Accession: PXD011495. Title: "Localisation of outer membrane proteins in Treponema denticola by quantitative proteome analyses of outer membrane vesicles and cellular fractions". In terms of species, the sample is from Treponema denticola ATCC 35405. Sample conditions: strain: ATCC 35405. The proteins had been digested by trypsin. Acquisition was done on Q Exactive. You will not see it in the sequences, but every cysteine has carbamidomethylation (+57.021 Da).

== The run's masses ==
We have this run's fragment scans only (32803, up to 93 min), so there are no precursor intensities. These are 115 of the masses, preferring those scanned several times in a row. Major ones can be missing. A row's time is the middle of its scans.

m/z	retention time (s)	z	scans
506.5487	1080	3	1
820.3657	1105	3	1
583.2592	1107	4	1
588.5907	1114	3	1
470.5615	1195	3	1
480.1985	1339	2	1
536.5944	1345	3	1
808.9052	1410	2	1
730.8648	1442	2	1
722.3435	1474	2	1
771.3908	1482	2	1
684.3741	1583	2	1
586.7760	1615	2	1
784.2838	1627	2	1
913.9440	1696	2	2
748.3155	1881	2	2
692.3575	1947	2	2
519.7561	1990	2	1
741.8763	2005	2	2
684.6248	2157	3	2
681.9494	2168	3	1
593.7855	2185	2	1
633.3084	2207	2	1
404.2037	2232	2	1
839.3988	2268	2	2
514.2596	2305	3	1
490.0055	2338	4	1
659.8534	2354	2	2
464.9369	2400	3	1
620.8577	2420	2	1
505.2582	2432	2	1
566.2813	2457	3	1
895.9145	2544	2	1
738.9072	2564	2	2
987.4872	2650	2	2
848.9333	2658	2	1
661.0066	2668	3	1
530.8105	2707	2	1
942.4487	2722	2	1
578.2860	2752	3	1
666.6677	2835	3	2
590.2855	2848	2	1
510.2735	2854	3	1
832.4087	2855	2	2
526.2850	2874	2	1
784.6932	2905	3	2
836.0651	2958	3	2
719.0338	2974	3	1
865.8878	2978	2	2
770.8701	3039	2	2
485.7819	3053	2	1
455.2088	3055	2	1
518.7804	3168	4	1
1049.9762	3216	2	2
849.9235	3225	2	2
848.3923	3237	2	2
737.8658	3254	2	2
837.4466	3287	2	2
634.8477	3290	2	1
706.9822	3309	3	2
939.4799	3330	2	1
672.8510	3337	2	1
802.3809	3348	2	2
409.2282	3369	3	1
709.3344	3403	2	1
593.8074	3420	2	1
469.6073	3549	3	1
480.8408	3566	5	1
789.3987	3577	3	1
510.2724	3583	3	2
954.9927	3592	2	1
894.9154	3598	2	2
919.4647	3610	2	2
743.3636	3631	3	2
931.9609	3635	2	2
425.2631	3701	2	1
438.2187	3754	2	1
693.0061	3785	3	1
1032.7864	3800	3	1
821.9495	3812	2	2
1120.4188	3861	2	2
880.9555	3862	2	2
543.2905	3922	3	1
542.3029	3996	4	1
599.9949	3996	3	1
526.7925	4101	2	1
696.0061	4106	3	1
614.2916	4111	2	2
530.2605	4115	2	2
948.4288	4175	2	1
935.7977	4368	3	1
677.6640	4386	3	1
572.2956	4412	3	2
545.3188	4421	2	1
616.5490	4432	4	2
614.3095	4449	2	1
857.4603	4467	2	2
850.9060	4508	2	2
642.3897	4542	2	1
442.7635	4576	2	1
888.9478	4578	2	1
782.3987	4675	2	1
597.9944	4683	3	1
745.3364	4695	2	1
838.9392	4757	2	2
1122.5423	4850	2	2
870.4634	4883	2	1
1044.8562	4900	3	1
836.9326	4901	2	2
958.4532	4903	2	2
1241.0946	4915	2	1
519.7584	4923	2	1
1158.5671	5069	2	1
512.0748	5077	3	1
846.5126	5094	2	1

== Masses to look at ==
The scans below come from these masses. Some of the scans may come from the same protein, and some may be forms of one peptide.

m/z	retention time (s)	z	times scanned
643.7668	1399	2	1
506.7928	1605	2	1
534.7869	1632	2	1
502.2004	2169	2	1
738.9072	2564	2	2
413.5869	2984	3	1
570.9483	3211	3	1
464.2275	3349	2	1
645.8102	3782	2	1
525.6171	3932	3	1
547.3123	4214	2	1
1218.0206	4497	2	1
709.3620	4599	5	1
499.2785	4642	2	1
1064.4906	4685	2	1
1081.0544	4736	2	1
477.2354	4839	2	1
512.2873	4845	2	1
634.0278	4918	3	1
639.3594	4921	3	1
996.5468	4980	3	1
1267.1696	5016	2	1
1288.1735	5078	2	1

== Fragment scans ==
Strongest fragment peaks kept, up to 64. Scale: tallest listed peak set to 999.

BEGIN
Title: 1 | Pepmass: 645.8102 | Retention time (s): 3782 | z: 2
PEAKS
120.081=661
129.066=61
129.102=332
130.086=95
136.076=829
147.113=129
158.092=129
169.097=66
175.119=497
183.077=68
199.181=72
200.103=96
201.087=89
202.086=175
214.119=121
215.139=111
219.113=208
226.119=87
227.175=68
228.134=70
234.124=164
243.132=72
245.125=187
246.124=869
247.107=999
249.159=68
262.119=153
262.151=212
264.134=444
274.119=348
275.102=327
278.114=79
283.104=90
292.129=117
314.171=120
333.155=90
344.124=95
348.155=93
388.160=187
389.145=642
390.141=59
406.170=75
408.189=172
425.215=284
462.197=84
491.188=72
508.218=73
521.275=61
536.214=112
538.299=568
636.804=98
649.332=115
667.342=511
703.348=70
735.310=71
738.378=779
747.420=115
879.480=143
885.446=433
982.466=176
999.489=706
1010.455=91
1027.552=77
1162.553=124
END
Fragment ions: 175.119 = y1 +R | 262.151 = y2 +S | 425.215 = y3 +Y | 538.299 = y4 +L | 667.342 = y5 +E | 738.378 = y6 +A | 885.446 = y7 +F | 999.489 = y8 +N | 1162.553 = y9 +Y | 292.129 = b2 +QY | 406.170 = b3 +N | 158.092 = y1-NH3 | 245.125 = y2-NH3 | 408.189 = y3-NH3 | 521.275 = y4-NH3 | 649.332 = y5-H2O | 982.466 = y8-NH3 | 274.119 = b2-H2O | 275.102 = b2-NH3 | 388.160 = b3-H2O | 389.145 = b3-NH3 | 536.214 = b4-NH3 | 735.310 = b6-H2O | 264.134 = a2 | 636.804 = precursor-H2O 2+ | 183.077 = int(AE-H2O) | 201.087 = int(AE) | 215.139 = int(EL-CO) | 219.113 = int(FA) | 234.124 = int(NF-CO) | 243.132 = int(EL) | 262.119 = int(NF) | 278.114 = int(YN) | 314.171 = int(AEL) | 333.155 = int(NFA) | 348.155 = int(FAE) | 462.197 = int(NFAE) | 120.081 = immonium F | 136.076 = immonium Y
Rank 1: QYNFAELYSR (99%)
Source protein: Transcription elongation factor GreA (greA, Q73J81)

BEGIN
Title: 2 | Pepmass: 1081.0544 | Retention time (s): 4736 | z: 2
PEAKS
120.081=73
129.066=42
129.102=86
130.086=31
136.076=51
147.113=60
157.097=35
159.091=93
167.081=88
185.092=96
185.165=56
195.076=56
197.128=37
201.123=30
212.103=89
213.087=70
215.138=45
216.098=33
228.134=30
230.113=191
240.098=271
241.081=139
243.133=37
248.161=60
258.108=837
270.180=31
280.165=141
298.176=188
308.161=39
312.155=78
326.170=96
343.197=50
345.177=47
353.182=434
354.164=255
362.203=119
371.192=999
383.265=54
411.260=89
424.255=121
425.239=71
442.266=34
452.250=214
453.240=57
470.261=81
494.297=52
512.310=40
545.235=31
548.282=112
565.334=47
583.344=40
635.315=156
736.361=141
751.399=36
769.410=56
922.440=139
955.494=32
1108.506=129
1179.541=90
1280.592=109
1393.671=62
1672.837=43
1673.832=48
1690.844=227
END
Fragment ions: 147.113 = y1 +K | 248.161 = y2 +T | 362.203 = y3 +N | 548.282 = y4 +W | 635.315 = y5 +S | 736.361 = y6 +T | 922.440 = y7 +W | 1108.506 = y9 +GE | 1179.541 = y10 +A | 1280.592 = y11 +T | 1393.671 = y12 +L | 1690.844 = y15 +PSL | 258.108 = b2 +QE | 371.192 = b3 +L | 470.261 = b4 +V | 129.102 = y1-H2O | 130.086 = y1-NH3 | 345.177 = y3-NH3 | 1672.837 = y15-H2O | 240.098 = b2-H2O | 241.081 = b2-NH3 | 353.182 = b3-H2O | 354.164 = b3-NH3 | 452.250 = b4-H2O | 230.113 = a2 | 343.197 = a3 | 442.266 = a4 | 129.066 = int(AG) | 157.097 = int(PS-CO) | 167.081 = int(PS-H2O) | 185.092 = int(PS) | 197.128 = int(VP) | 201.123 = int(SL) | 215.138 = int(LT) | 216.098 = int(NT) | 243.133 = int(EL) | 280.165 = int(PSL-H2O) | 298.176 = int(PSL) | 411.260 = int(PSLL) | 512.310 = int(PSLLT) | 583.344 = int(PSLLTA) | 159.091 = immonium W | 1673.832 = y15-H2O isotope
Rank 1: QELVPSLLTAGEWTSWNTK at M+1 (99%)
Source protein: Transcription elongation factor GreA (greA, Q73J81)

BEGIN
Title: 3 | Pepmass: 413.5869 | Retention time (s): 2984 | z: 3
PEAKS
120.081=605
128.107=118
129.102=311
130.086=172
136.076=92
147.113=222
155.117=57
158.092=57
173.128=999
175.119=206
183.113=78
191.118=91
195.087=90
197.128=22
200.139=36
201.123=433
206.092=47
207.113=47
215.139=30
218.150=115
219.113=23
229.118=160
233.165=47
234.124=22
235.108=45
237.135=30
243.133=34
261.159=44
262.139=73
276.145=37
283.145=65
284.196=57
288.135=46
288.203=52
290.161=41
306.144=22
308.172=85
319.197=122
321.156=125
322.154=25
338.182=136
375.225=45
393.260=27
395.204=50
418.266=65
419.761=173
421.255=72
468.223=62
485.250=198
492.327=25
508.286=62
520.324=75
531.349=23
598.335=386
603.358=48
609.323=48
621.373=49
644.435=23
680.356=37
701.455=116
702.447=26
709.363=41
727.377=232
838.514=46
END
Fragment ions: 147.113 = y1 +K | 218.150 = y2 +A | 319.197 = y3 +T | 418.266 = y4 +V | 531.349 = y5 +I | 644.435 = y6 +L | 701.455 = y7 +G | 838.514 = y8 +H | 419.761 = y8 2+ | 201.123 = b2 +TV | 129.102 = y1-H2O | 130.086 = y1-NH3 | 200.139 = y2-H2O | 183.113 = b2-H2O | 173.128 = a2 | 284.196 = int(GLI) | 308.172 = int(HGL) | 338.182 = int(TVH) | 395.204 = int(TVHG) | 421.255 = int(HGLI)
Rank 1: TVTVHGLIVTAK (99%)
Source protein: Transcription elongation factor GreA (greA, Q73J81)

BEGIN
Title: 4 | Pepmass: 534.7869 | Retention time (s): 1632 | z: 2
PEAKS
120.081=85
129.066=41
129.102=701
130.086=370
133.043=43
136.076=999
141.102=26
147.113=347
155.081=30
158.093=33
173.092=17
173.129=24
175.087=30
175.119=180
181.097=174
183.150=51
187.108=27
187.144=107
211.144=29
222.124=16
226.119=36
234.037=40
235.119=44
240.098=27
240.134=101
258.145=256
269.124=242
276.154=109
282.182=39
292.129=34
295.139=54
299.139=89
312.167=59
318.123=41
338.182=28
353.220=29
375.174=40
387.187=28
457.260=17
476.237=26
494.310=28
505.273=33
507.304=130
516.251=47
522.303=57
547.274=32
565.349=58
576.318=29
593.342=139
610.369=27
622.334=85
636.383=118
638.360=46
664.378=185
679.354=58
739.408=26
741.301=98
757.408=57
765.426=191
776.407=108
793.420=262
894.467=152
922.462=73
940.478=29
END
Fragment ions: 147.113 = y1 +K | 276.154 = y2 +E | 476.237 = y4 +AE | 547.274 = y5 +A | 757.408 = y7 +PI | 457.260 = y8 2+ +R | 312.167 = b2 +[Delta:H(2)C(2)]-ER | 522.303 = b4 +PI | 593.342 = b5 +A | 664.378 = b6 +A | 793.420 = b7 +E | 922.462 = b8 +E | 129.102 = y1-H2O | 130.086 = y1-NH3 | 258.145 = y2-H2O | 387.187 = y3-H2O | 295.139 = b2-NH3 | 505.273 = b4-NH3 | 576.318 = b5-NH3 | 494.310 = a4 | 565.349 = a5 | 636.383 = a6 | 765.426 = a7 | 894.467 = a8 | 282.182 = int(PIA) | 353.220 = int(PIAA)
Rank 1: [Delta:H(2)C(2)]-ERPIAAEEK (85%)
Source protein: Transcription elongation factor GreA (greA, Q73J81)

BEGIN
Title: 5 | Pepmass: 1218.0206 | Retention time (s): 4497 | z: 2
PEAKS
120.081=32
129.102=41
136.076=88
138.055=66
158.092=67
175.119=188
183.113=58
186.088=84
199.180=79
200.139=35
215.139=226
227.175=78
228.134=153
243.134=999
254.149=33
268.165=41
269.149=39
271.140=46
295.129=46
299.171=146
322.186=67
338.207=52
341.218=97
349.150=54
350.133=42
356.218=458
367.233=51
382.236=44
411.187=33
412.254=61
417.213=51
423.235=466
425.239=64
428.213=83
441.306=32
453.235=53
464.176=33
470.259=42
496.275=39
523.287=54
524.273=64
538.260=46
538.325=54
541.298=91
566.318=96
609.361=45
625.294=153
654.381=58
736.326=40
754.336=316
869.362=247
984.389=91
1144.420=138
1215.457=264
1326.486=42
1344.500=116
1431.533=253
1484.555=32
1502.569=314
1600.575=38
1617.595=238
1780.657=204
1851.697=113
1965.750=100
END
Fragment ions: 175.119 = y1 +R | 322.186 = y2 +F | 423.235 = y3 +T | 538.260 = y4 +D | 625.294 = y5 +S | 754.336 = y6 +E | 869.362 = y7 +D | 984.389 = y8 +D | 1144.420 = y9 +C | 1215.457 = y10 +A | 1344.500 = y11 +E | 1431.533 = y12 +S | 1502.569 = y13 +A | 1617.595 = y14 +D | 1780.657 = y15 +Y | 1851.697 = y16 +A | 1965.750 = y17 +N | 243.134 = b2 +IE | 356.218 = b3 +L | 654.381 = b6 +LNA | 158.092 = y1-NH3 | 736.326 = y6-H2O | 1326.486 = y11-H2O | 1484.555 = y13-H2O | 1600.575 = y14-NH3 | 338.207 = b3-H2O | 566.318 = b5-NH3 | 215.139 = a2 | 186.088 = int(NA) | 199.180 = int(LL-CO) | 200.139 = int(LN-CO) | 227.175 = int(LL) | 228.134 = int(LN) | 299.171 = int(LNA) | 341.218 = int(LLN) | 349.150 = int(NAY) | 350.133 = int(AYD) | 412.254 = int(LLNA) | 464.176 = int(NAYD) | 470.259 = int(ELLN) | 120.081 = immonium F | 136.076 = immonium Y
Rank 1: IELLNAYDASEACDDESDTFR at M+1 (99%)
Source protein: Transcription elongation factor GreA (greA, Q73J81)

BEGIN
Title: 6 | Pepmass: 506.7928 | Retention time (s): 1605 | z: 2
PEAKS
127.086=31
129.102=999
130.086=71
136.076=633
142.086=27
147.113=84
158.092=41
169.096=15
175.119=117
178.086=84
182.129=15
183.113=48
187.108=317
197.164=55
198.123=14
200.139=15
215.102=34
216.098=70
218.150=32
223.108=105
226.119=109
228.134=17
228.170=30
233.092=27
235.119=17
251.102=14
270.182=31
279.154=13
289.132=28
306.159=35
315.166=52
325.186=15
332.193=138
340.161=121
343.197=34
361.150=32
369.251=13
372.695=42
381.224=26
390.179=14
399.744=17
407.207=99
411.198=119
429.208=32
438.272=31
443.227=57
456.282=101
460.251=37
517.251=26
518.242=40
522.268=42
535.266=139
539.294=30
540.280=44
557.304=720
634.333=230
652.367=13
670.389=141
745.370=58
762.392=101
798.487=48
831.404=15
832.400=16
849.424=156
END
Fragment ions: 147.113 = y1 +K | 218.150 = y2 +A | 332.193 = y3 +N | 460.251 = y4 +Q | 557.304 = y5 +P | 279.154 = y5 2+ | 670.389 = y6 +I | 798.487 = y7 +K | 399.744 = y7 2+ | 215.102 = b2 +DV | 343.197 = b3 +K | 456.282 = b4 +I | 129.102 = y1-H2O | 130.086 = y1-NH3 | 200.139 = y2-H2O | 315.166 = y3-NH3 | 443.227 = y4-NH3 | 540.280 = y5-NH3 | 325.186 = b3-H2O | 438.272 = b4-H2O | 187.108 = a2 | 340.161 = int(PQN) | 411.198 = int(PQNA)
Rank 1: DVKIPQNAK (99%)
Source protein: Transcription elongation factor GreA (greA, Q73J81)
Probably co-isolated: YSQVQTMR, charge 2, m/z 506.75; its peaks: 175.119 = y1 | 251.102 = b2 | 306.159 = y2 | 407.207 = y3 | 535.266 = y4 | 634.333 = y5 | 762.392 = y6 | 849.424 = y7

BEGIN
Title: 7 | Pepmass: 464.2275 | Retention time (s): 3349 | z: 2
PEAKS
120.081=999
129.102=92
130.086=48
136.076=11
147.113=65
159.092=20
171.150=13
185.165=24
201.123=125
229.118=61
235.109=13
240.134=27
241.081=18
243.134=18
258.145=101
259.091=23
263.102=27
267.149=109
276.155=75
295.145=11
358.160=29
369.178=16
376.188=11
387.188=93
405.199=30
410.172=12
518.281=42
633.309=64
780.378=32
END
Fragment ions: 147.113 = y1 +K | 276.155 = y2 +E | 405.199 = y3 +E | 518.281 = y4 +I | 633.309 = y5 +D | 780.378 = y6 +F | 295.145 = b2 +FF | 410.172 = b3 +D | 129.102 = y1-H2O | 130.086 = y1-NH3 | 258.145 = y2-H2O | 387.188 = y3-H2O | 267.149 = a2 | 201.123 = int(DI-CO) | 229.118 = int(DI) | 235.109 = int(FD-CO) | 241.081 = int(EE-H2O) | 243.134 = int(IE) | 259.091 = int(EE) | 263.102 = int(FD) | 358.160 = int(DIE) | 376.188 = int(FDI) | 120.081 = immonium F
Rank 1: FFDIEEK (99%)
Source protein: Transcription elongation factor GreA (greA, Q73J81)

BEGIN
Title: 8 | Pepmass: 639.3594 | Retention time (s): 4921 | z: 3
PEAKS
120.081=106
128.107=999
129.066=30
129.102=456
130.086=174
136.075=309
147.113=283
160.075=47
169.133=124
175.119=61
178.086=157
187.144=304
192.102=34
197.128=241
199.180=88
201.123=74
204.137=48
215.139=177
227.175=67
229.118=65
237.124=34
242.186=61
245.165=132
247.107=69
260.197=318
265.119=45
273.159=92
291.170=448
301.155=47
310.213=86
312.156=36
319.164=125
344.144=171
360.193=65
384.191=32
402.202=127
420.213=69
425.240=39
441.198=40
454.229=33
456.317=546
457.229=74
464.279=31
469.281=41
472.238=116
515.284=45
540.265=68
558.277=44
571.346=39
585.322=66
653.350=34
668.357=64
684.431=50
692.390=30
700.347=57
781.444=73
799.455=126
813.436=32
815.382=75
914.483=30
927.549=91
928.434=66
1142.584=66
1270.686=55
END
Fragment ions: 147.113 = y1 +K | 260.197 = y2 +I | 456.317 = y4 +PV | 571.346 = y5 +D | 684.431 = y6 +L | 799.455 = y7 +D | 927.549 = y8 +K | 464.279 = y8 2+ | 1270.686 = y11 +DDI | 692.390 = y12 2+ +I | 319.164 = b2 +[Acetyl]-LY | 420.213 = b3 +T | 129.102 = y1-H2O | 130.086 = y1-NH3 | 242.186 = y2-H2O | 781.444 = y7-H2O | 301.155 = b2-H2O | 402.202 = b3-H2O | 515.284 = b4-H2O | 128.107 = a1 | 291.170 = a2 | 169.133 = int(PV-CO) | 187.144 = int(TL-CO) | 197.128 = int(PV) | 199.180 = int(LI-CO) | 201.123 = int(ID-CO) | 215.139 = int(TL) | 227.175 = int(LI) | 229.118 = int(ID) | 237.124 = int(YT-CO) | 247.107 = int(YT-H2O) | 265.119 = int(YT) | 310.213 = int(PVI) | 312.156 = int(DPV) | 344.144 = int(IDD) | 425.240 = int(LDPV) | 441.198 = int(DLDP) | 457.229 = int(LIDD) | 472.238 = int(DDIK) | 136.075 = immonium Y
Rank 1: [Acetyl]-LYTLIDDIKDLDPVIK (85%)
Source protein: Transcription elongation factor GreA (greA, Q73J81)

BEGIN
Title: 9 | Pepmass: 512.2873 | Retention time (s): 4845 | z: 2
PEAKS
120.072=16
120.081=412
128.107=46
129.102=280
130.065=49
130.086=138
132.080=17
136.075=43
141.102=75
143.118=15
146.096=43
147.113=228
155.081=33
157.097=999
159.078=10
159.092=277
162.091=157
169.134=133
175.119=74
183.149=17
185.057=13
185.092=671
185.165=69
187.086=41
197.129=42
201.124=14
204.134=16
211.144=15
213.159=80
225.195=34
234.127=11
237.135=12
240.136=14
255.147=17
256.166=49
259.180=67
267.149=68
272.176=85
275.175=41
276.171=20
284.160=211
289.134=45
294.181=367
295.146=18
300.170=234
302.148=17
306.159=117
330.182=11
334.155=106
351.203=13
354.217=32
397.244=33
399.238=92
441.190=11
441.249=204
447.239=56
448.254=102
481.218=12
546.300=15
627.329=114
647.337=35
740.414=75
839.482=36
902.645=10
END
Fragment ions: 147.113 = y1 +K | 294.181 = y2 +F | 441.249 = y3 +F | 627.329 = y4 +W | 740.414 = y5 +I | 839.482 = y6 +V | 185.092 = b2 +[Delta:H(2)C(2)]-SA | 284.160 = b3 +V | 397.244 = b4 +I | 129.102 = y1-H2O | 130.086 = y1-NH3 | 276.171 = y2-H2O | 157.097 = a2 | 256.166 = a3 | 185.165 = int(VI-CO) | 213.159 = int(VI) | 267.149 = int(FF-CO) | 272.176 = int(IW-CO) | 295.146 = int(FF) | 300.170 = int(IW) | 306.159 = int(WF-CO) | 334.155 = int(WF) | 399.238 = int(VIW) | 447.239 = int(IWF) | 120.081 = immonium F | 159.092 = immonium W
Rank 1: [Delta:H(2)C(2)]-SAVIWFFK (85%)
Source protein: Transcription elongation factor GreA (greA, Q73J81)

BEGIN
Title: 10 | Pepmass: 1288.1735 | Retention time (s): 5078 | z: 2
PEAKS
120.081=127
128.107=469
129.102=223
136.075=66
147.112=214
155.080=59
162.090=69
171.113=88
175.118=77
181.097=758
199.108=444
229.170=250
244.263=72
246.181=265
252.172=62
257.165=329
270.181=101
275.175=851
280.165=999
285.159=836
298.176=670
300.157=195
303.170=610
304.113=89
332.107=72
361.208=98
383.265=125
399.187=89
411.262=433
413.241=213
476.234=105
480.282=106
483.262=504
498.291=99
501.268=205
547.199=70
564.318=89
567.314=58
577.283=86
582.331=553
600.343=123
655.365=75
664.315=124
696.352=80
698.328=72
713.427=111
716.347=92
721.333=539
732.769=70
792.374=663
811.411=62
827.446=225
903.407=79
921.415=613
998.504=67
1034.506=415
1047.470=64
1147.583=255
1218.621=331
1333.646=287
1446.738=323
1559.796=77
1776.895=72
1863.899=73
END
Fragment ions: 147.112 = y1 +K | 246.181 = y2 +V | 361.208 = y3 +D | 476.234 = y4 +D | 577.283 = y5 +T | 664.315 = y6 +S | 721.333 = y7 +G | 792.374 = y8 +A | 921.415 = y9 +E | 1034.506 = y10 +I | 1147.583 = y11 +L | 1218.621 = y12 +A | 1333.646 = y13 +D | 1446.738 = y14 +L | 303.170 = b2 +[Acetyl]-LF | 501.268 = b4 +PT | 600.343 = b5 +V | 713.427 = b6 +L | 129.102 = y1-H2O | 903.407 = y9-H2O | 285.159 = b2-H2O | 483.262 = b4-H2O | 582.331 = b5-H2O | 128.107 = a1 | 275.175 = a2 | 171.113 = int(PT-CO) | 181.097 = int(PT-H2O) | 199.108 = int(PT) | 280.165 = int(PTV-H2O) | 298.176 = int(PTV) | 300.157 = int(LDA) | 304.113 = int(SSE) | 332.107 = int(TDD) | 411.262 = int(PTVL) | 413.241 = int(ILDA) | 498.291 = int(PTVLS) | 120.081 = immonium F
Rank 1: [Acetyl]-LFPTVLSSEILDALIEAGSTDDVK (90%)
Source protein: Transcription elongation factor GreA (greA, Q73J81)

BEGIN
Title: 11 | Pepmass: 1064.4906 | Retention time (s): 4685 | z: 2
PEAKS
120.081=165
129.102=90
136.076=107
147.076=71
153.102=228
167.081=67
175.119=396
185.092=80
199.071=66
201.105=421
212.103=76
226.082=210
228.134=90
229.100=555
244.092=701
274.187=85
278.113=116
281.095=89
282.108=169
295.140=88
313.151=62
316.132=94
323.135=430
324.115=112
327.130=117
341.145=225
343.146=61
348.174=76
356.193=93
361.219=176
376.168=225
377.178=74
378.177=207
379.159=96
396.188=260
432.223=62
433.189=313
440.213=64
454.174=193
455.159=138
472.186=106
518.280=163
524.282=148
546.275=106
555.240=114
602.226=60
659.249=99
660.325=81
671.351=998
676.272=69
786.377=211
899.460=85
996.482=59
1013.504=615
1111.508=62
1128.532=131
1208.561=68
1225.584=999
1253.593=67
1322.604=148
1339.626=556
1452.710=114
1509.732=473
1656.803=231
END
Fragment ions: 175.119 = y1 +R | 274.187 = y2 +V | 361.219 = y3 +S | 524.282 = y4 +Y | 671.351 = y5 +F | 786.377 = y6 +D | 899.460 = y7 +I | 1013.504 = y8 +N | 1128.532 = y9 +D | 1225.584 = y10 +P | 1339.626 = y11 +N | 1452.710 = y12 +I | 1509.732 = y13 +G | 1656.803 = y14 +F | 244.092 = b2 +EN | 341.145 = b3 +P | 472.186 = b4 +M | 676.272 = b6 +FG | 996.482 = y8-NH3 | 1111.508 = y9-NH3 | 1208.561 = y10-NH3 | 1322.604 = y11-NH3 | 226.082 = b2-H2O | 323.135 = b3-H2O | 324.115 = b3-NH3 | 454.174 = b4-H2O | 455.159 = b4-NH3 | 602.226 = b5-NH3 | 659.249 = b6-NH3 | 313.151 = a3 | 201.105 = int(PM-CO) | 212.103 = int(NP) | 228.134 = int(IN) | 229.100 = int(PM) | 327.130 = int(NPD) | 376.168 = int(PMF) | 432.223 = int(FGIN) | 433.189 = int(PMFG) | 440.213 = int(INPD) | 546.275 = int(PMFGI) | 555.240 = int(PDNID) | 120.081 = immonium F | 136.076 = immonium Y
Rank 1: ENPMFGINPDNIDFYSVR (99%)
Source protein: Transcription elongation factor GreA (greA, Q73J81)

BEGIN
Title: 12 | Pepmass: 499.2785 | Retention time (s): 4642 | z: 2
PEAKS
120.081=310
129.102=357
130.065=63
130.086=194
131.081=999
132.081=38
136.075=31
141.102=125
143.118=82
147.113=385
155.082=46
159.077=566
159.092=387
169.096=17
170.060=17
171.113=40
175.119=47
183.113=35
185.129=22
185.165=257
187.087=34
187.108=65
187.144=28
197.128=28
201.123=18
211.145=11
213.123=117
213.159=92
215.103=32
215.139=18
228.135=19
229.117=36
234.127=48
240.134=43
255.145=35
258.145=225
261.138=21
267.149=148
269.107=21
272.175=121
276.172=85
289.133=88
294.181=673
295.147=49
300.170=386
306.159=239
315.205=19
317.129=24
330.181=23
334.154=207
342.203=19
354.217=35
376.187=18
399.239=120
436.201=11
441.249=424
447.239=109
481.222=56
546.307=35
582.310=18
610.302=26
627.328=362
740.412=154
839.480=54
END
Relative to scan 9, this peptide measures about 26.02 Da lighter. The peaks in common include that scan's y1, y2, y3, y4, y5 and y6. Moved by the same mass: that scan's b2 to 159.077, b3 to 258.145.
Fragment ions: 147.113 = y1 +K | 294.181 = y2 +F | 441.249 = y3 +F | 627.328 = y4 +W | 740.412 = y5 +I | 839.480 = y6 +V | 159.077 = b2 +SA | 258.145 = b3 +V | 129.102 = y1-H2O | 130.086 = y1-NH3 | 276.172 = y2-H2O | 610.302 = y4-NH3 | 240.134 = b3-H2O | 131.081 = a2 | 143.118 = int(AV-CO) | 171.113 = int(AV) | 185.165 = int(VI-CO) | 213.159 = int(VI) | 272.175 = int(IW-CO) | 300.170 = int(IW) | 306.159 = int(WF-CO) | 334.154 = int(WF) | 399.239 = int(VIW) | 447.239 = int(IWF) | 481.222 = int(WFF) | 546.307 = int(VIWF) | 120.081 = immonium F | 159.092 = immonium W
Rank 1: SAVIWFFK (99%)
Source protein: Transcription elongation factor GreA (greA, Q73J81)

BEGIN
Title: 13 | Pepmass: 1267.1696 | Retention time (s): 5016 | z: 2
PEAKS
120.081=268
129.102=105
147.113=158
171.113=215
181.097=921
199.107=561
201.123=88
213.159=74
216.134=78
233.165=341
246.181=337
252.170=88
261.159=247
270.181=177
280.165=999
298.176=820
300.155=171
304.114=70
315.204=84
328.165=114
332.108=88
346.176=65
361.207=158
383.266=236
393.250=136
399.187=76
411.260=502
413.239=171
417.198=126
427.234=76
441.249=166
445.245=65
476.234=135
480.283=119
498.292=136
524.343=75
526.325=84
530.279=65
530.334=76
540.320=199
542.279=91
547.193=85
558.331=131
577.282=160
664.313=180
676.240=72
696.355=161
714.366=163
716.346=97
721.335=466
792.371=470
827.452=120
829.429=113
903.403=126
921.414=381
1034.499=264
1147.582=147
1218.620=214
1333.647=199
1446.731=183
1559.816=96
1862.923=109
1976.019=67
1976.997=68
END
Relative to scan 10, the neutral mass is about 42.01 Da lighter. The peaks in common include that scan's y7, y8, y9, y10, y11, y12, y13 and y14. Moved by the same mass: that scan's b2 to 261.159, b5 to 558.331.
Fragment ions: 147.113 = y1 +K | 246.181 = y2 +V | 361.207 = y3 +D | 476.234 = y4 +D | 577.282 = y5 +T | 664.313 = y6 +S | 721.335 = y7 +G | 792.371 = y8 +A | 921.414 = y9 +E | 1034.499 = y10 +I | 1147.582 = y11 +L | 1218.620 = y12 +A | 1333.647 = y13 +D | 1446.731 = y14 +L | 1559.816 = y15 +I | 1862.923 = y18 +SSE | 1976.019 = y19 +L | 261.159 = b2 +LF | 558.331 = b5 +PTV | 129.102 = y1-H2O | 903.403 = y9-H2O | 441.249 = b4-H2O | 540.320 = b5-H2O | 233.165 = a2 | 530.334 = a5 | 171.113 = int(PT-CO) | 181.097 = int(PT-H2O) | 199.107 = int(PT) | 201.123 = int(TV) | 213.159 = int(VL) | 280.165 = int(PTV-H2O) | 298.176 = int(PTV) | 300.155 = int(LDA) | 304.114 = int(SSE) | 328.165 = int(FPT-H2O) | 332.108 = int(TDD) | 346.176 = int(FPT) | 411.260 = int(PTVL) | 413.239 = int(ILDA) | 417.198 = int(LSSE) | 445.245 = int(FPTV) | 498.292 = int(PTVLS) | 120.081 = immonium F
Rank 1: LFPTVLSSEILDALIEAGSTDDVK (99%)
Source protein: Transcription elongation factor GreA (greA, Q73J81)

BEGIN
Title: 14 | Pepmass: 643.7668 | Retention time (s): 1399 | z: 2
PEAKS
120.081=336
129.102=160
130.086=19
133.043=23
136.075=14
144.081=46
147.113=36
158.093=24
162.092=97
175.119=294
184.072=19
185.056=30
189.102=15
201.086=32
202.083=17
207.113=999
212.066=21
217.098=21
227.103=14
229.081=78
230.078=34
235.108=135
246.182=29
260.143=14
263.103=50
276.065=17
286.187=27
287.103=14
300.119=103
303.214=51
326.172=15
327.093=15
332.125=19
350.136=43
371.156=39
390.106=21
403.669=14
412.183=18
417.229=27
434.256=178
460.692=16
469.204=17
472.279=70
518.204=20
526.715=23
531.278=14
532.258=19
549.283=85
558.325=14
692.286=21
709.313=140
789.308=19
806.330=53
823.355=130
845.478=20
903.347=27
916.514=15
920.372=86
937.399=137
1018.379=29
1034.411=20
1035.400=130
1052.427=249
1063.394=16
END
Fragment ions: 175.119 = y1 +R | 303.214 = y2 +K | 434.256 = y3 +M | 549.283 = y4 +D | 709.313 = y5 +C | 823.355 = y6 +N | 412.183 = y6 2+ | 937.399 = y7 +N | 469.204 = y7 2+ | 1052.427 = y8 +D | 526.715 = y8 2+ | 235.108 = b2 +SF | 350.136 = b3 +D | 158.093 = y1-NH3 | 286.187 = y2-NH3 | 417.229 = y3-NH3 | 532.258 = y4-NH3 | 692.286 = y5-NH3 | 806.330 = y6-NH3 | 403.669 = y6-NH3 2+ | 920.372 = y7-NH3 | 460.692 = y7-NH3 2+ | 1034.411 = y8-H2O | 1035.400 = y8-NH3 | 518.204 = y8-NH3 2+ | 217.098 = b2-H2O | 332.125 = b3-H2O | 207.113 = a2 | 202.083 = int(DN-CO) | 230.078 = int(DN) | 260.143 = int(MK) | 263.103 = int(FD) | 276.065 = int(CD) | 390.106 = int(NCD) | 120.081 = immonium F | 133.043 = immonium C(cam)
Rank 1: SFDNNCDMKR (99%)
Source protein: Transcription elongation factor GreA (greA, Q73J81)

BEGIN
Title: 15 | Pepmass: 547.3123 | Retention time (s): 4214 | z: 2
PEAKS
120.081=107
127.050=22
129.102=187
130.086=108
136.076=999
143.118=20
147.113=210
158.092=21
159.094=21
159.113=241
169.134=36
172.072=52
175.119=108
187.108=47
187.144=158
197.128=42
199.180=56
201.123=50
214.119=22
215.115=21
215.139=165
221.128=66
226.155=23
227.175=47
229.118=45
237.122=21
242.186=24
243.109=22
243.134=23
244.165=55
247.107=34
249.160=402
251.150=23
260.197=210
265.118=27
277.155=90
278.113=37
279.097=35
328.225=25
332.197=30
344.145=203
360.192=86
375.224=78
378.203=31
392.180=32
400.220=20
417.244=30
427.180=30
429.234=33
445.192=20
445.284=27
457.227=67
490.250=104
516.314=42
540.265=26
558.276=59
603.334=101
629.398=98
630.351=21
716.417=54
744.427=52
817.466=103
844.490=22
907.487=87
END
Fragment ions: 147.113 = y1 +K | 260.197 = y2 +I | 375.224 = y3 +D | 490.250 = y4 +D | 603.334 = y5 +I | 716.417 = y6 +L | 817.466 = y7 +T | 277.155 = b2 +LY | 378.203 = b3 +T | 129.102 = y1-H2O | 130.086 = y1-NH3 | 242.186 = y2-H2O | 360.192 = b3-H2O | 249.160 = a2 | 187.144 = int(TL-CO) | 197.128 = int(TL-H2O) | 199.180 = int(LI-CO) | 201.123 = int(ID-CO) | 215.139 = int(TL) | 227.175 = int(LI) | 229.118 = int(ID) | 237.122 = int(YT-CO) | 247.107 = int(YT-H2O) | 265.118 = int(YT) | 328.225 = int(TLI) | 344.145 = int(IDD) | 457.227 = int(LIDD) | 136.076 = immonium Y
Rank 1: LYTLIDDIK (99%)
Source protein: Transcription elongation factor GreA (greA, Q73J81)
Probably co-isolated: SVYDLVLER, charge 2, m/z 547.30; its peaks: 175.119 = y1 | 187.108 = b2 | 417.244 = y3 | 516.314 = y4 | 629.398 = y5 | 744.427 = y6 | 907.487 = y7

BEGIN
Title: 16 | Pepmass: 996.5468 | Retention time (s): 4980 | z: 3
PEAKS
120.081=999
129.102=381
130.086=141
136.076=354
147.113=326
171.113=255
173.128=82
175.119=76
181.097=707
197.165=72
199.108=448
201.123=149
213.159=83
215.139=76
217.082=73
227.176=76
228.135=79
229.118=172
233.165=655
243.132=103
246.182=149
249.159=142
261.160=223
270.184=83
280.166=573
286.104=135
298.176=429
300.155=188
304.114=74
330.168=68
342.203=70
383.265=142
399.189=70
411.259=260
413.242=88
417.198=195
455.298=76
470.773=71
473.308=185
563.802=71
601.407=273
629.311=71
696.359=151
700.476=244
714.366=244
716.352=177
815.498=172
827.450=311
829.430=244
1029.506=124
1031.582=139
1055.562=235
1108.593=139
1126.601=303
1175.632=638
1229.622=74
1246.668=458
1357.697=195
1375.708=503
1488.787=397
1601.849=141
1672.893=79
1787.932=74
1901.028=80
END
Compared with scan 13, this peptide measures about 454.29 Da heavier. The peaks in common include that scan's b2, y1 and y2. Shifted by that mass: scan 13's y3 to 815.498 (y7 here), y5 to 1031.582 (y9 here), y7 to 1175.632 (y11 here), y8 to 1246.668 (y12 here), y9 to 1375.708 (y13 here).
Fragment ions: 147.113 = y1 +K | 246.182 = y2 +V | 473.308 = y4 +NL | 601.407 = y5 +K | 700.476 = y6 +V | 815.498 = y7 +D | 1031.582 = y9 +TD | 1175.632 = y11 +GS | 1246.668 = y12 +A | 1375.708 = y13 +E | 1488.787 = y14 +I | 1601.849 = y15 +L | 1672.893 = y16 +A | 1787.932 = y17 +D | 1901.028 = y18 +L | 261.160 = b2 +LF | 129.102 = y1-H2O | 130.086 = y1-NH3 | 455.298 = y4-H2O | 1229.622 = y12-NH3 | 1357.697 = y13-H2O | 233.165 = a2 | 171.113 = int(PT-CO) | 173.128 = int(TV-CO) | 181.097 = int(PT-H2O) | 199.108 = int(PT) | 201.123 = int(TV) | 213.159 = int(VL) | 215.139 = int(EI-CO) | 217.082 = int(SE) | 227.176 = int(IL) | 228.135 = int(NL) | 229.118 = int(LD) | 243.132 = int(EI) | 280.166 = int(PTV-H2O) | 286.104 = int(SSE-H2O) | 298.176 = int(PTV) | 300.155 = int(LDA) | 304.114 = int(SSE) | 330.168 = int(SEI) | 342.203 = int(ILD) | 411.259 = int(PTVL) | 413.242 = int(ILDA) | 417.198 = int(LSSE) | 120.081 = immonium F
Rank 1: LFPTVLSSEILDALIEAGSTDDVKNLVK (99%)
Source protein: Transcription elongation factor GreA (greA, Q73J81)

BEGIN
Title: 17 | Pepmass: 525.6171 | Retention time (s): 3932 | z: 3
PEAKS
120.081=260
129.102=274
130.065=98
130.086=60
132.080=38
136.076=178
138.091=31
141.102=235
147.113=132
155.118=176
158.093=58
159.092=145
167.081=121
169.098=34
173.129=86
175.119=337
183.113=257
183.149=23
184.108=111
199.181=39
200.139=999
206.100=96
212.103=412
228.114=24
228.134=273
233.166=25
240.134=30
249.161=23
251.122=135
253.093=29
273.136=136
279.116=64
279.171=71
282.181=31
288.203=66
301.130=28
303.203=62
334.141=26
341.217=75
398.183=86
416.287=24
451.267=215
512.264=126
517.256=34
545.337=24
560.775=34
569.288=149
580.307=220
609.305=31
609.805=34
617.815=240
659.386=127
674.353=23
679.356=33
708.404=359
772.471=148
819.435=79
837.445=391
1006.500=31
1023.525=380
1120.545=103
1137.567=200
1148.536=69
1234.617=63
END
Fragment ions: 175.119 = y1 +R | 288.203 = y2 +I | 451.267 = y3 +Y | 580.307 = y4 +E | 708.404 = y5 +K | 837.445 = y6 +E | 1023.525 = y7 +W | 512.264 = y7 2+ | 1137.567 = y8 +N | 569.288 = y8 2+ | 1234.617 = y9 +P | 617.815 = y9 2+ | 674.353 = y10 2+ +I | 228.134 = b2 +NL | 341.217 = b3 +I | 158.093 = y1-NH3 | 819.435 = y6-H2O | 1006.500 = y7-NH3 | 1120.545 = y8-NH3 | 560.775 = y8-NH3 2+ | 609.305 = y9-NH3 2+ | 200.139 = a2 | 184.108 = int(PN-CO) | 212.103 = int(PN) | 273.136 = int(NW-CO) | 301.130 = int(NW) | 398.183 = int(PNW) | 136.076 = immonium Y | 159.092 = immonium W | 609.805 = y9-NH3 2+ isotope
Rank 1: NLIPNWEKEYIR (99%)
Source protein: Transcription elongation factor GreA (greA, Q73J81)

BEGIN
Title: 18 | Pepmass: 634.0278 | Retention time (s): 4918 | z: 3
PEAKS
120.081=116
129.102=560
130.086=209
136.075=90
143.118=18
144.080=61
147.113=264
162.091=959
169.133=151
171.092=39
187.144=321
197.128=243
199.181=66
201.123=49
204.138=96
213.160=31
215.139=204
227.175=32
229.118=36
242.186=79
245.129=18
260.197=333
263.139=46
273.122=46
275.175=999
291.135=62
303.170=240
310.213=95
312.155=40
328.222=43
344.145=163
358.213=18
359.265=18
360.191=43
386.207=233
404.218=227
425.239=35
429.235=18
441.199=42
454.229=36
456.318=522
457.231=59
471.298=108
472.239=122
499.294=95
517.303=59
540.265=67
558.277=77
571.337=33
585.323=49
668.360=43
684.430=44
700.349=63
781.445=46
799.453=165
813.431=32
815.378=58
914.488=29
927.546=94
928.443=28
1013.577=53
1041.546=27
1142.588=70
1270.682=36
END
Against scan 8, this peptide measures about 15.99 Da lighter. Recurring here: that scan's y1, y2, y4, y6, y7, y8 and y11. Shifted by that mass: that scan's b2 to 303.170, b3 to 404.218.
Fragment ions: 147.113 = y1 +K | 260.197 = y2 +I | 359.265 = y3 +V | 456.318 = y4 +P | 684.430 = y6 +LD | 799.453 = y7 +D | 927.546 = y8 +K | 1270.682 = y11 +DDI | 303.170 = b2 +[Delta:H(2)C(2)]-LY | 404.218 = b3 +T | 517.303 = b4 +L | 129.102 = y1-H2O | 130.086 = y1-NH3 | 242.186 = y2-H2O | 781.445 = y7-H2O | 386.207 = b3-H2O | 499.294 = b4-H2O | 275.175 = a2 | 169.133 = int(PV-CO) | 187.144 = int(TL-CO) | 197.128 = int(PV) | 199.181 = int(LI-CO) | 201.123 = int(ID-CO) | 213.160 = int(VI) | 215.139 = int(TL) | 227.175 = int(LI) | 229.118 = int(ID) | 310.213 = int(PVI) | 312.155 = int(DPV) | 328.222 = int(TLI) | 344.145 = int(IDD) | 425.239 = int(LDPV) | 441.199 = int(DLDP) | 457.231 = int(LIDD) | 472.239 = int(DDIK) | 136.075 = immonium Y
Rank 1: [Delta:H(2)C(2)]-LYTLIDDIKDLDPVIK (90%)
Source protein: Transcription elongation factor GreA (greA, Q73J81)

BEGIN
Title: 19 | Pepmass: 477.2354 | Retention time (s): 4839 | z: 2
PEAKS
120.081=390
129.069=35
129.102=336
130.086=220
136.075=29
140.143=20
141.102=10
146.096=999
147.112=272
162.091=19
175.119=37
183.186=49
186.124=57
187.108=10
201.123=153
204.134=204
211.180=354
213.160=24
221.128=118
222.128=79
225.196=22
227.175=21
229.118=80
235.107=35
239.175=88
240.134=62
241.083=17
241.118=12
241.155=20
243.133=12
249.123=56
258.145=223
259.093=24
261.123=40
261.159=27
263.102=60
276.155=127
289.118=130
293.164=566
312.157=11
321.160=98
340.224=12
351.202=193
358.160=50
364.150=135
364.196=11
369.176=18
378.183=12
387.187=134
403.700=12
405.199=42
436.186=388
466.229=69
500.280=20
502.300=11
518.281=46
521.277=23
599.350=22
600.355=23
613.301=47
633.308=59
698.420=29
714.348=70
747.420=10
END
Compared with scan 7, the neutral mass is about 26.02 Da heavier. Recurring here: scan 7's y1, y2, y3, y4 and y5. Shifted by that mass: scan 7's b2 to 321.160, b3 to 436.186.
Fragment ions: 147.112 = y1 +K | 276.155 = y2 +E | 405.199 = y3 +E | 518.281 = y4 +I | 633.308 = y5 +D | 321.160 = b2 +[Delta:H(2)C(2)]-FF | 436.186 = b3 +D | 129.102 = y1-H2O | 130.086 = y1-NH3 | 258.145 = y2-H2O | 387.187 = y3-H2O | 146.096 = a1 | 293.164 = a2 | 201.123 = int(DI-CO) | 229.118 = int(DI) | 235.107 = int(FD-CO) | 241.083 = int(EE-H2O) | 243.133 = int(IE) | 259.093 = int(EE) | 263.102 = int(FD) | 358.160 = int(DIE) | 120.081 = immonium F
Rank 1: [Delta:H(2)C(2)]-FFDIEEK (90%)
Source protein: Transcription elongation factor GreA (greA, Q73J81)

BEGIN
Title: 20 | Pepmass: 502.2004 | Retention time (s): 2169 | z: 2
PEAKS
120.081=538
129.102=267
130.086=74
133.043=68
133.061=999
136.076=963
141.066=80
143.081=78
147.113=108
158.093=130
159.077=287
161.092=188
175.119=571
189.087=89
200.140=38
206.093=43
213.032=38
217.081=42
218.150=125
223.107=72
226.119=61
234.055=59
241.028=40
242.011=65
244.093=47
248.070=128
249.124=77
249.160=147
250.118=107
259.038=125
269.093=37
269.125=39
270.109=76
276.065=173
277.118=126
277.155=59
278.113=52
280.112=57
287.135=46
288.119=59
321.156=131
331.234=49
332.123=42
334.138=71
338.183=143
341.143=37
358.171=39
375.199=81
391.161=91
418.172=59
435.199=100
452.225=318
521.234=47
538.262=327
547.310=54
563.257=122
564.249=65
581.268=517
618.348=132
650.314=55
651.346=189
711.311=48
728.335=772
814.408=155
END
Fragment ions: 175.119 = y1 +R | 338.183 = y2 +Y | 452.225 = y3 +N | 581.268 = y4 +E | 728.335 = y5 +F | 276.065 = b2 +DC | 158.093 = y1-NH3 | 321.156 = y2-NH3 | 435.199 = y3-NH3 | 563.257 = y4-H2O | 711.311 = y5-NH3 | 248.070 = a2 | 244.093 = int(EN) | 249.124 = int(FE-CO) | 250.118 = int(NY-CO) | 277.118 = int(FE) | 278.113 = int(NY) | 391.161 = int(FEN) | 120.081 = immonium F | 133.043 = immonium C(cam) | 136.076 = immonium Y
Rank 1: DCFENYR (99%)
Source protein: Transcription elongation factor GreA (greA, Q73J81)

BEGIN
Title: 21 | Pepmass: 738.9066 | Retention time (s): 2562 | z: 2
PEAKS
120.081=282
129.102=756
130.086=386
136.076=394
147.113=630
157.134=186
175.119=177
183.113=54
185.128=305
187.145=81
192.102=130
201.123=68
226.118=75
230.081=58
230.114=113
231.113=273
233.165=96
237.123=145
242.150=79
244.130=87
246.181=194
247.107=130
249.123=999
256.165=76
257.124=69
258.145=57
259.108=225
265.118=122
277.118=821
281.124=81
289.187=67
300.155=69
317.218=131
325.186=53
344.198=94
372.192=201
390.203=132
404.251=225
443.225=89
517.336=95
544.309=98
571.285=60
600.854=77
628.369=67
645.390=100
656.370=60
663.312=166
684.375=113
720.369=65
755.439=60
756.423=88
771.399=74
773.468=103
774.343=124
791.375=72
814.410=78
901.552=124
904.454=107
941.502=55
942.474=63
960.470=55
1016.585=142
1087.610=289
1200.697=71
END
Fragment ions: 147.113 = y1 +K | 246.181 = y2 +V | 317.218 = y3 +A | 404.251 = y4 +S | 517.336 = y5 +I | 645.390 = y6 +Q | 901.552 = y8 +KQ | 1016.585 = y9 +D | 1087.610 = y10 +A | 544.309 = y10 2+ | 1200.697 = y11 +I | 600.854 = y11 2+ | 277.118 = b2 +EF | 390.203 = b3 +I | 960.470 = b8 | 129.102 = y1-H2O | 130.086 = y1-NH3 | 628.369 = y6-NH3 | 755.439 = y7-H2O | 756.423 = y7-NH3 | 259.108 = b2-H2O | 372.192 = b3-H2O | 443.225 = b4-H2O | 814.410 = b7-H2O | 942.474 = b8-H2O | 249.123 = a2 | 157.134 = int(IA-CO) | 183.113 = int(IS-H2O) | 185.128 = int(IA) | 201.123 = int(IS) | 242.150 = int(QI) | 244.130 = int(DK) | 257.124 = int(QQ) | 258.145 = int(SAV) | 300.155 = int(IAD) | 120.081 = immonium F
Rank 1: EFIADKQQISAVK (99%)
Source protein: Transcription elongation factor GreA (greA, Q73J81)

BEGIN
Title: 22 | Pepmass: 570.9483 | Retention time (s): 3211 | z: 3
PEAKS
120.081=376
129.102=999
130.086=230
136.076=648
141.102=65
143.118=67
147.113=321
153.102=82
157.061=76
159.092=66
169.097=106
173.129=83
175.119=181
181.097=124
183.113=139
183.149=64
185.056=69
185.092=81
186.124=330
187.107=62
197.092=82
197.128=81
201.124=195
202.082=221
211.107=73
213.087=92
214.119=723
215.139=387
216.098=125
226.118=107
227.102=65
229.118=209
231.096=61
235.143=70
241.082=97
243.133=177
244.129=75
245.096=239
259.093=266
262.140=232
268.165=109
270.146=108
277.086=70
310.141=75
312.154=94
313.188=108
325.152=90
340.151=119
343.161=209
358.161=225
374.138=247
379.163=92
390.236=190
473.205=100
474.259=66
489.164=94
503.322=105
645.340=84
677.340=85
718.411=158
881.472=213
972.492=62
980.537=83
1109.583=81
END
Fragment ions: 147.113 = y1 +K | 262.140 = y2 +D | 390.236 = y3 +K | 503.322 = y4 +I | 718.411 = y6 +SQ | 881.472 = y7 +Y | 980.537 = y8 +V | 1109.583 = y9 +E | 677.340 = y11 2+ +PM[Oxidation] | 243.133 = b2 +IE | 358.161 = b3 +D | 129.102 = y1-H2O | 130.086 = y1-NH3 | 244.129 = y2-H2O | 187.107 = y3-NH3 2+ | 645.340 = y11-CH4SO 2+ | 340.151 = b3-H2O | 215.139 = a2 | 374.138 = int(PM[Oxidation]E) | 379.163 = int(YSQ) | 473.205 = int(PM[Oxidation]EV) | 489.164 = int(EDPM[Oxidation]) | 136.076 = immonium Y
Rank 1: IEDPM[Oxidation]EVYSQIKDK (99%)
Source protein: Transcription elongation factor GreA (greA, Q73J81)

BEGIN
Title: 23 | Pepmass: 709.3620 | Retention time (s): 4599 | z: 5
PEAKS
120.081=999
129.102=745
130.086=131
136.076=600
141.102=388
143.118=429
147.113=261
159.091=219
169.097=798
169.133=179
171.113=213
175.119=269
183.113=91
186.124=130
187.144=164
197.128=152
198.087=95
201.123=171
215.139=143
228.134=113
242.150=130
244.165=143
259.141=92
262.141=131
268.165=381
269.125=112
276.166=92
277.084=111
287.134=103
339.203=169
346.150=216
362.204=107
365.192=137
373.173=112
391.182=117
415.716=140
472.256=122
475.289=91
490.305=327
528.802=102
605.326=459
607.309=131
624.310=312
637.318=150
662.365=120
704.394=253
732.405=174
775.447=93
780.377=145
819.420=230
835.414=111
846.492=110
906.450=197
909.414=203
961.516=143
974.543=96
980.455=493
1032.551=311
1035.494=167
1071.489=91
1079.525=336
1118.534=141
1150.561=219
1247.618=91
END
Fragment ions: 175.119 = y1 +R | 276.166 = y2 +T | 605.326 = y5 +DTI | 704.394 = y6 +V | 819.420 = y7 +D | 906.450 = y8 +S | 1035.494 = y9 +E | 228.134 = b2 +IN | 365.192 = b3 +H | 415.716 = b7 2+ | 472.256 = b8 2+ +I | 528.802 = b9 2+ +L | 259.141 = y2-NH3 | 186.124 = y3-H2O 2+ | 1118.534 = y10-CH4SO | 373.173 = int(KDE) | 475.289 = int(TILF) | 120.081 = immonium F
Rank 1: INHQVHTILFGKDELLQNFIM[Oxidation]ESDVDTITR (90%)
Source protein: Transcription elongation factor GreA (greA, Q73J81)

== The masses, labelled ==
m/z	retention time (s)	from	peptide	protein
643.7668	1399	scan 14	SFDNNCDMKR	greA
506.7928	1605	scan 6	DVKIPQNAK	greA
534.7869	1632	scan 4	[Delta:H(2)C(2)]-ERPIAAEEK	greA
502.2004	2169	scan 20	DCFENYR	greA
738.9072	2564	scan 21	EFIADKQQISAVK	greA
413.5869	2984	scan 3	TVTVHGLIVTAK	greA
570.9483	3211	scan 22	IEDPM[Oxidation]EVYSQIKDK	greA
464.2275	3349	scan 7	FFDIEEK	greA
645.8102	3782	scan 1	QYNFAELYSR	greA
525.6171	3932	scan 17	NLIPNWEKEYIR	greA
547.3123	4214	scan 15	LYTLIDDIK	greA
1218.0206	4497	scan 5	IELLNAYDASEACDDESDTFR at M+1	greA
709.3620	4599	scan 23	INHQVHTILFGKDELLQNFIM[Oxidation]ESDVDTITR	greA
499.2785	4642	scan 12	SAVIWFFK	greA
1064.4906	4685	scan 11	ENPMFGINPDNIDFYSVR	greA
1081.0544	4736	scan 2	QELVPSLLTAGEWTSWNTK at M+1	greA
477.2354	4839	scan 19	[Delta:H(2)C(2)]-FFDIEEK	greA
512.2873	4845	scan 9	[Delta:H(2)C(2)]-SAVIWFFK	greA
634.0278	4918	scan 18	[Delta:H(2)C(2)]-LYTLIDDIKDLDPVIK	greA
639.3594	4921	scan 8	[Acetyl]-LYTLIDDIKDLDPVIK	greA
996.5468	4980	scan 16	LFPTVLSSEILDALIEAGSTDDVKNLVK	greA
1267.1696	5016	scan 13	LFPTVLSSEILDALIEAGSTDDVK	greA
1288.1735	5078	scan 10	[Acetyl]-LFPTVLSSEILDALIEAGSTDDVK	greA

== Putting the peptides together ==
- Scans 1, 2, 3, 4, 5, 6, 7, 8, 9, 10, 11, 12, 13, 14, 15, 16, 17, 18, 19, 20, 21, 22 and 23: 19 peptides of Transcription elongation factor GreA (greA, Q73J81). These scans cover residues 388-397, 400-418, 425-451, 466-486, 515-551, 569-615, 619-626, 671-716, 732-750 and 764-772 of its 901 residues.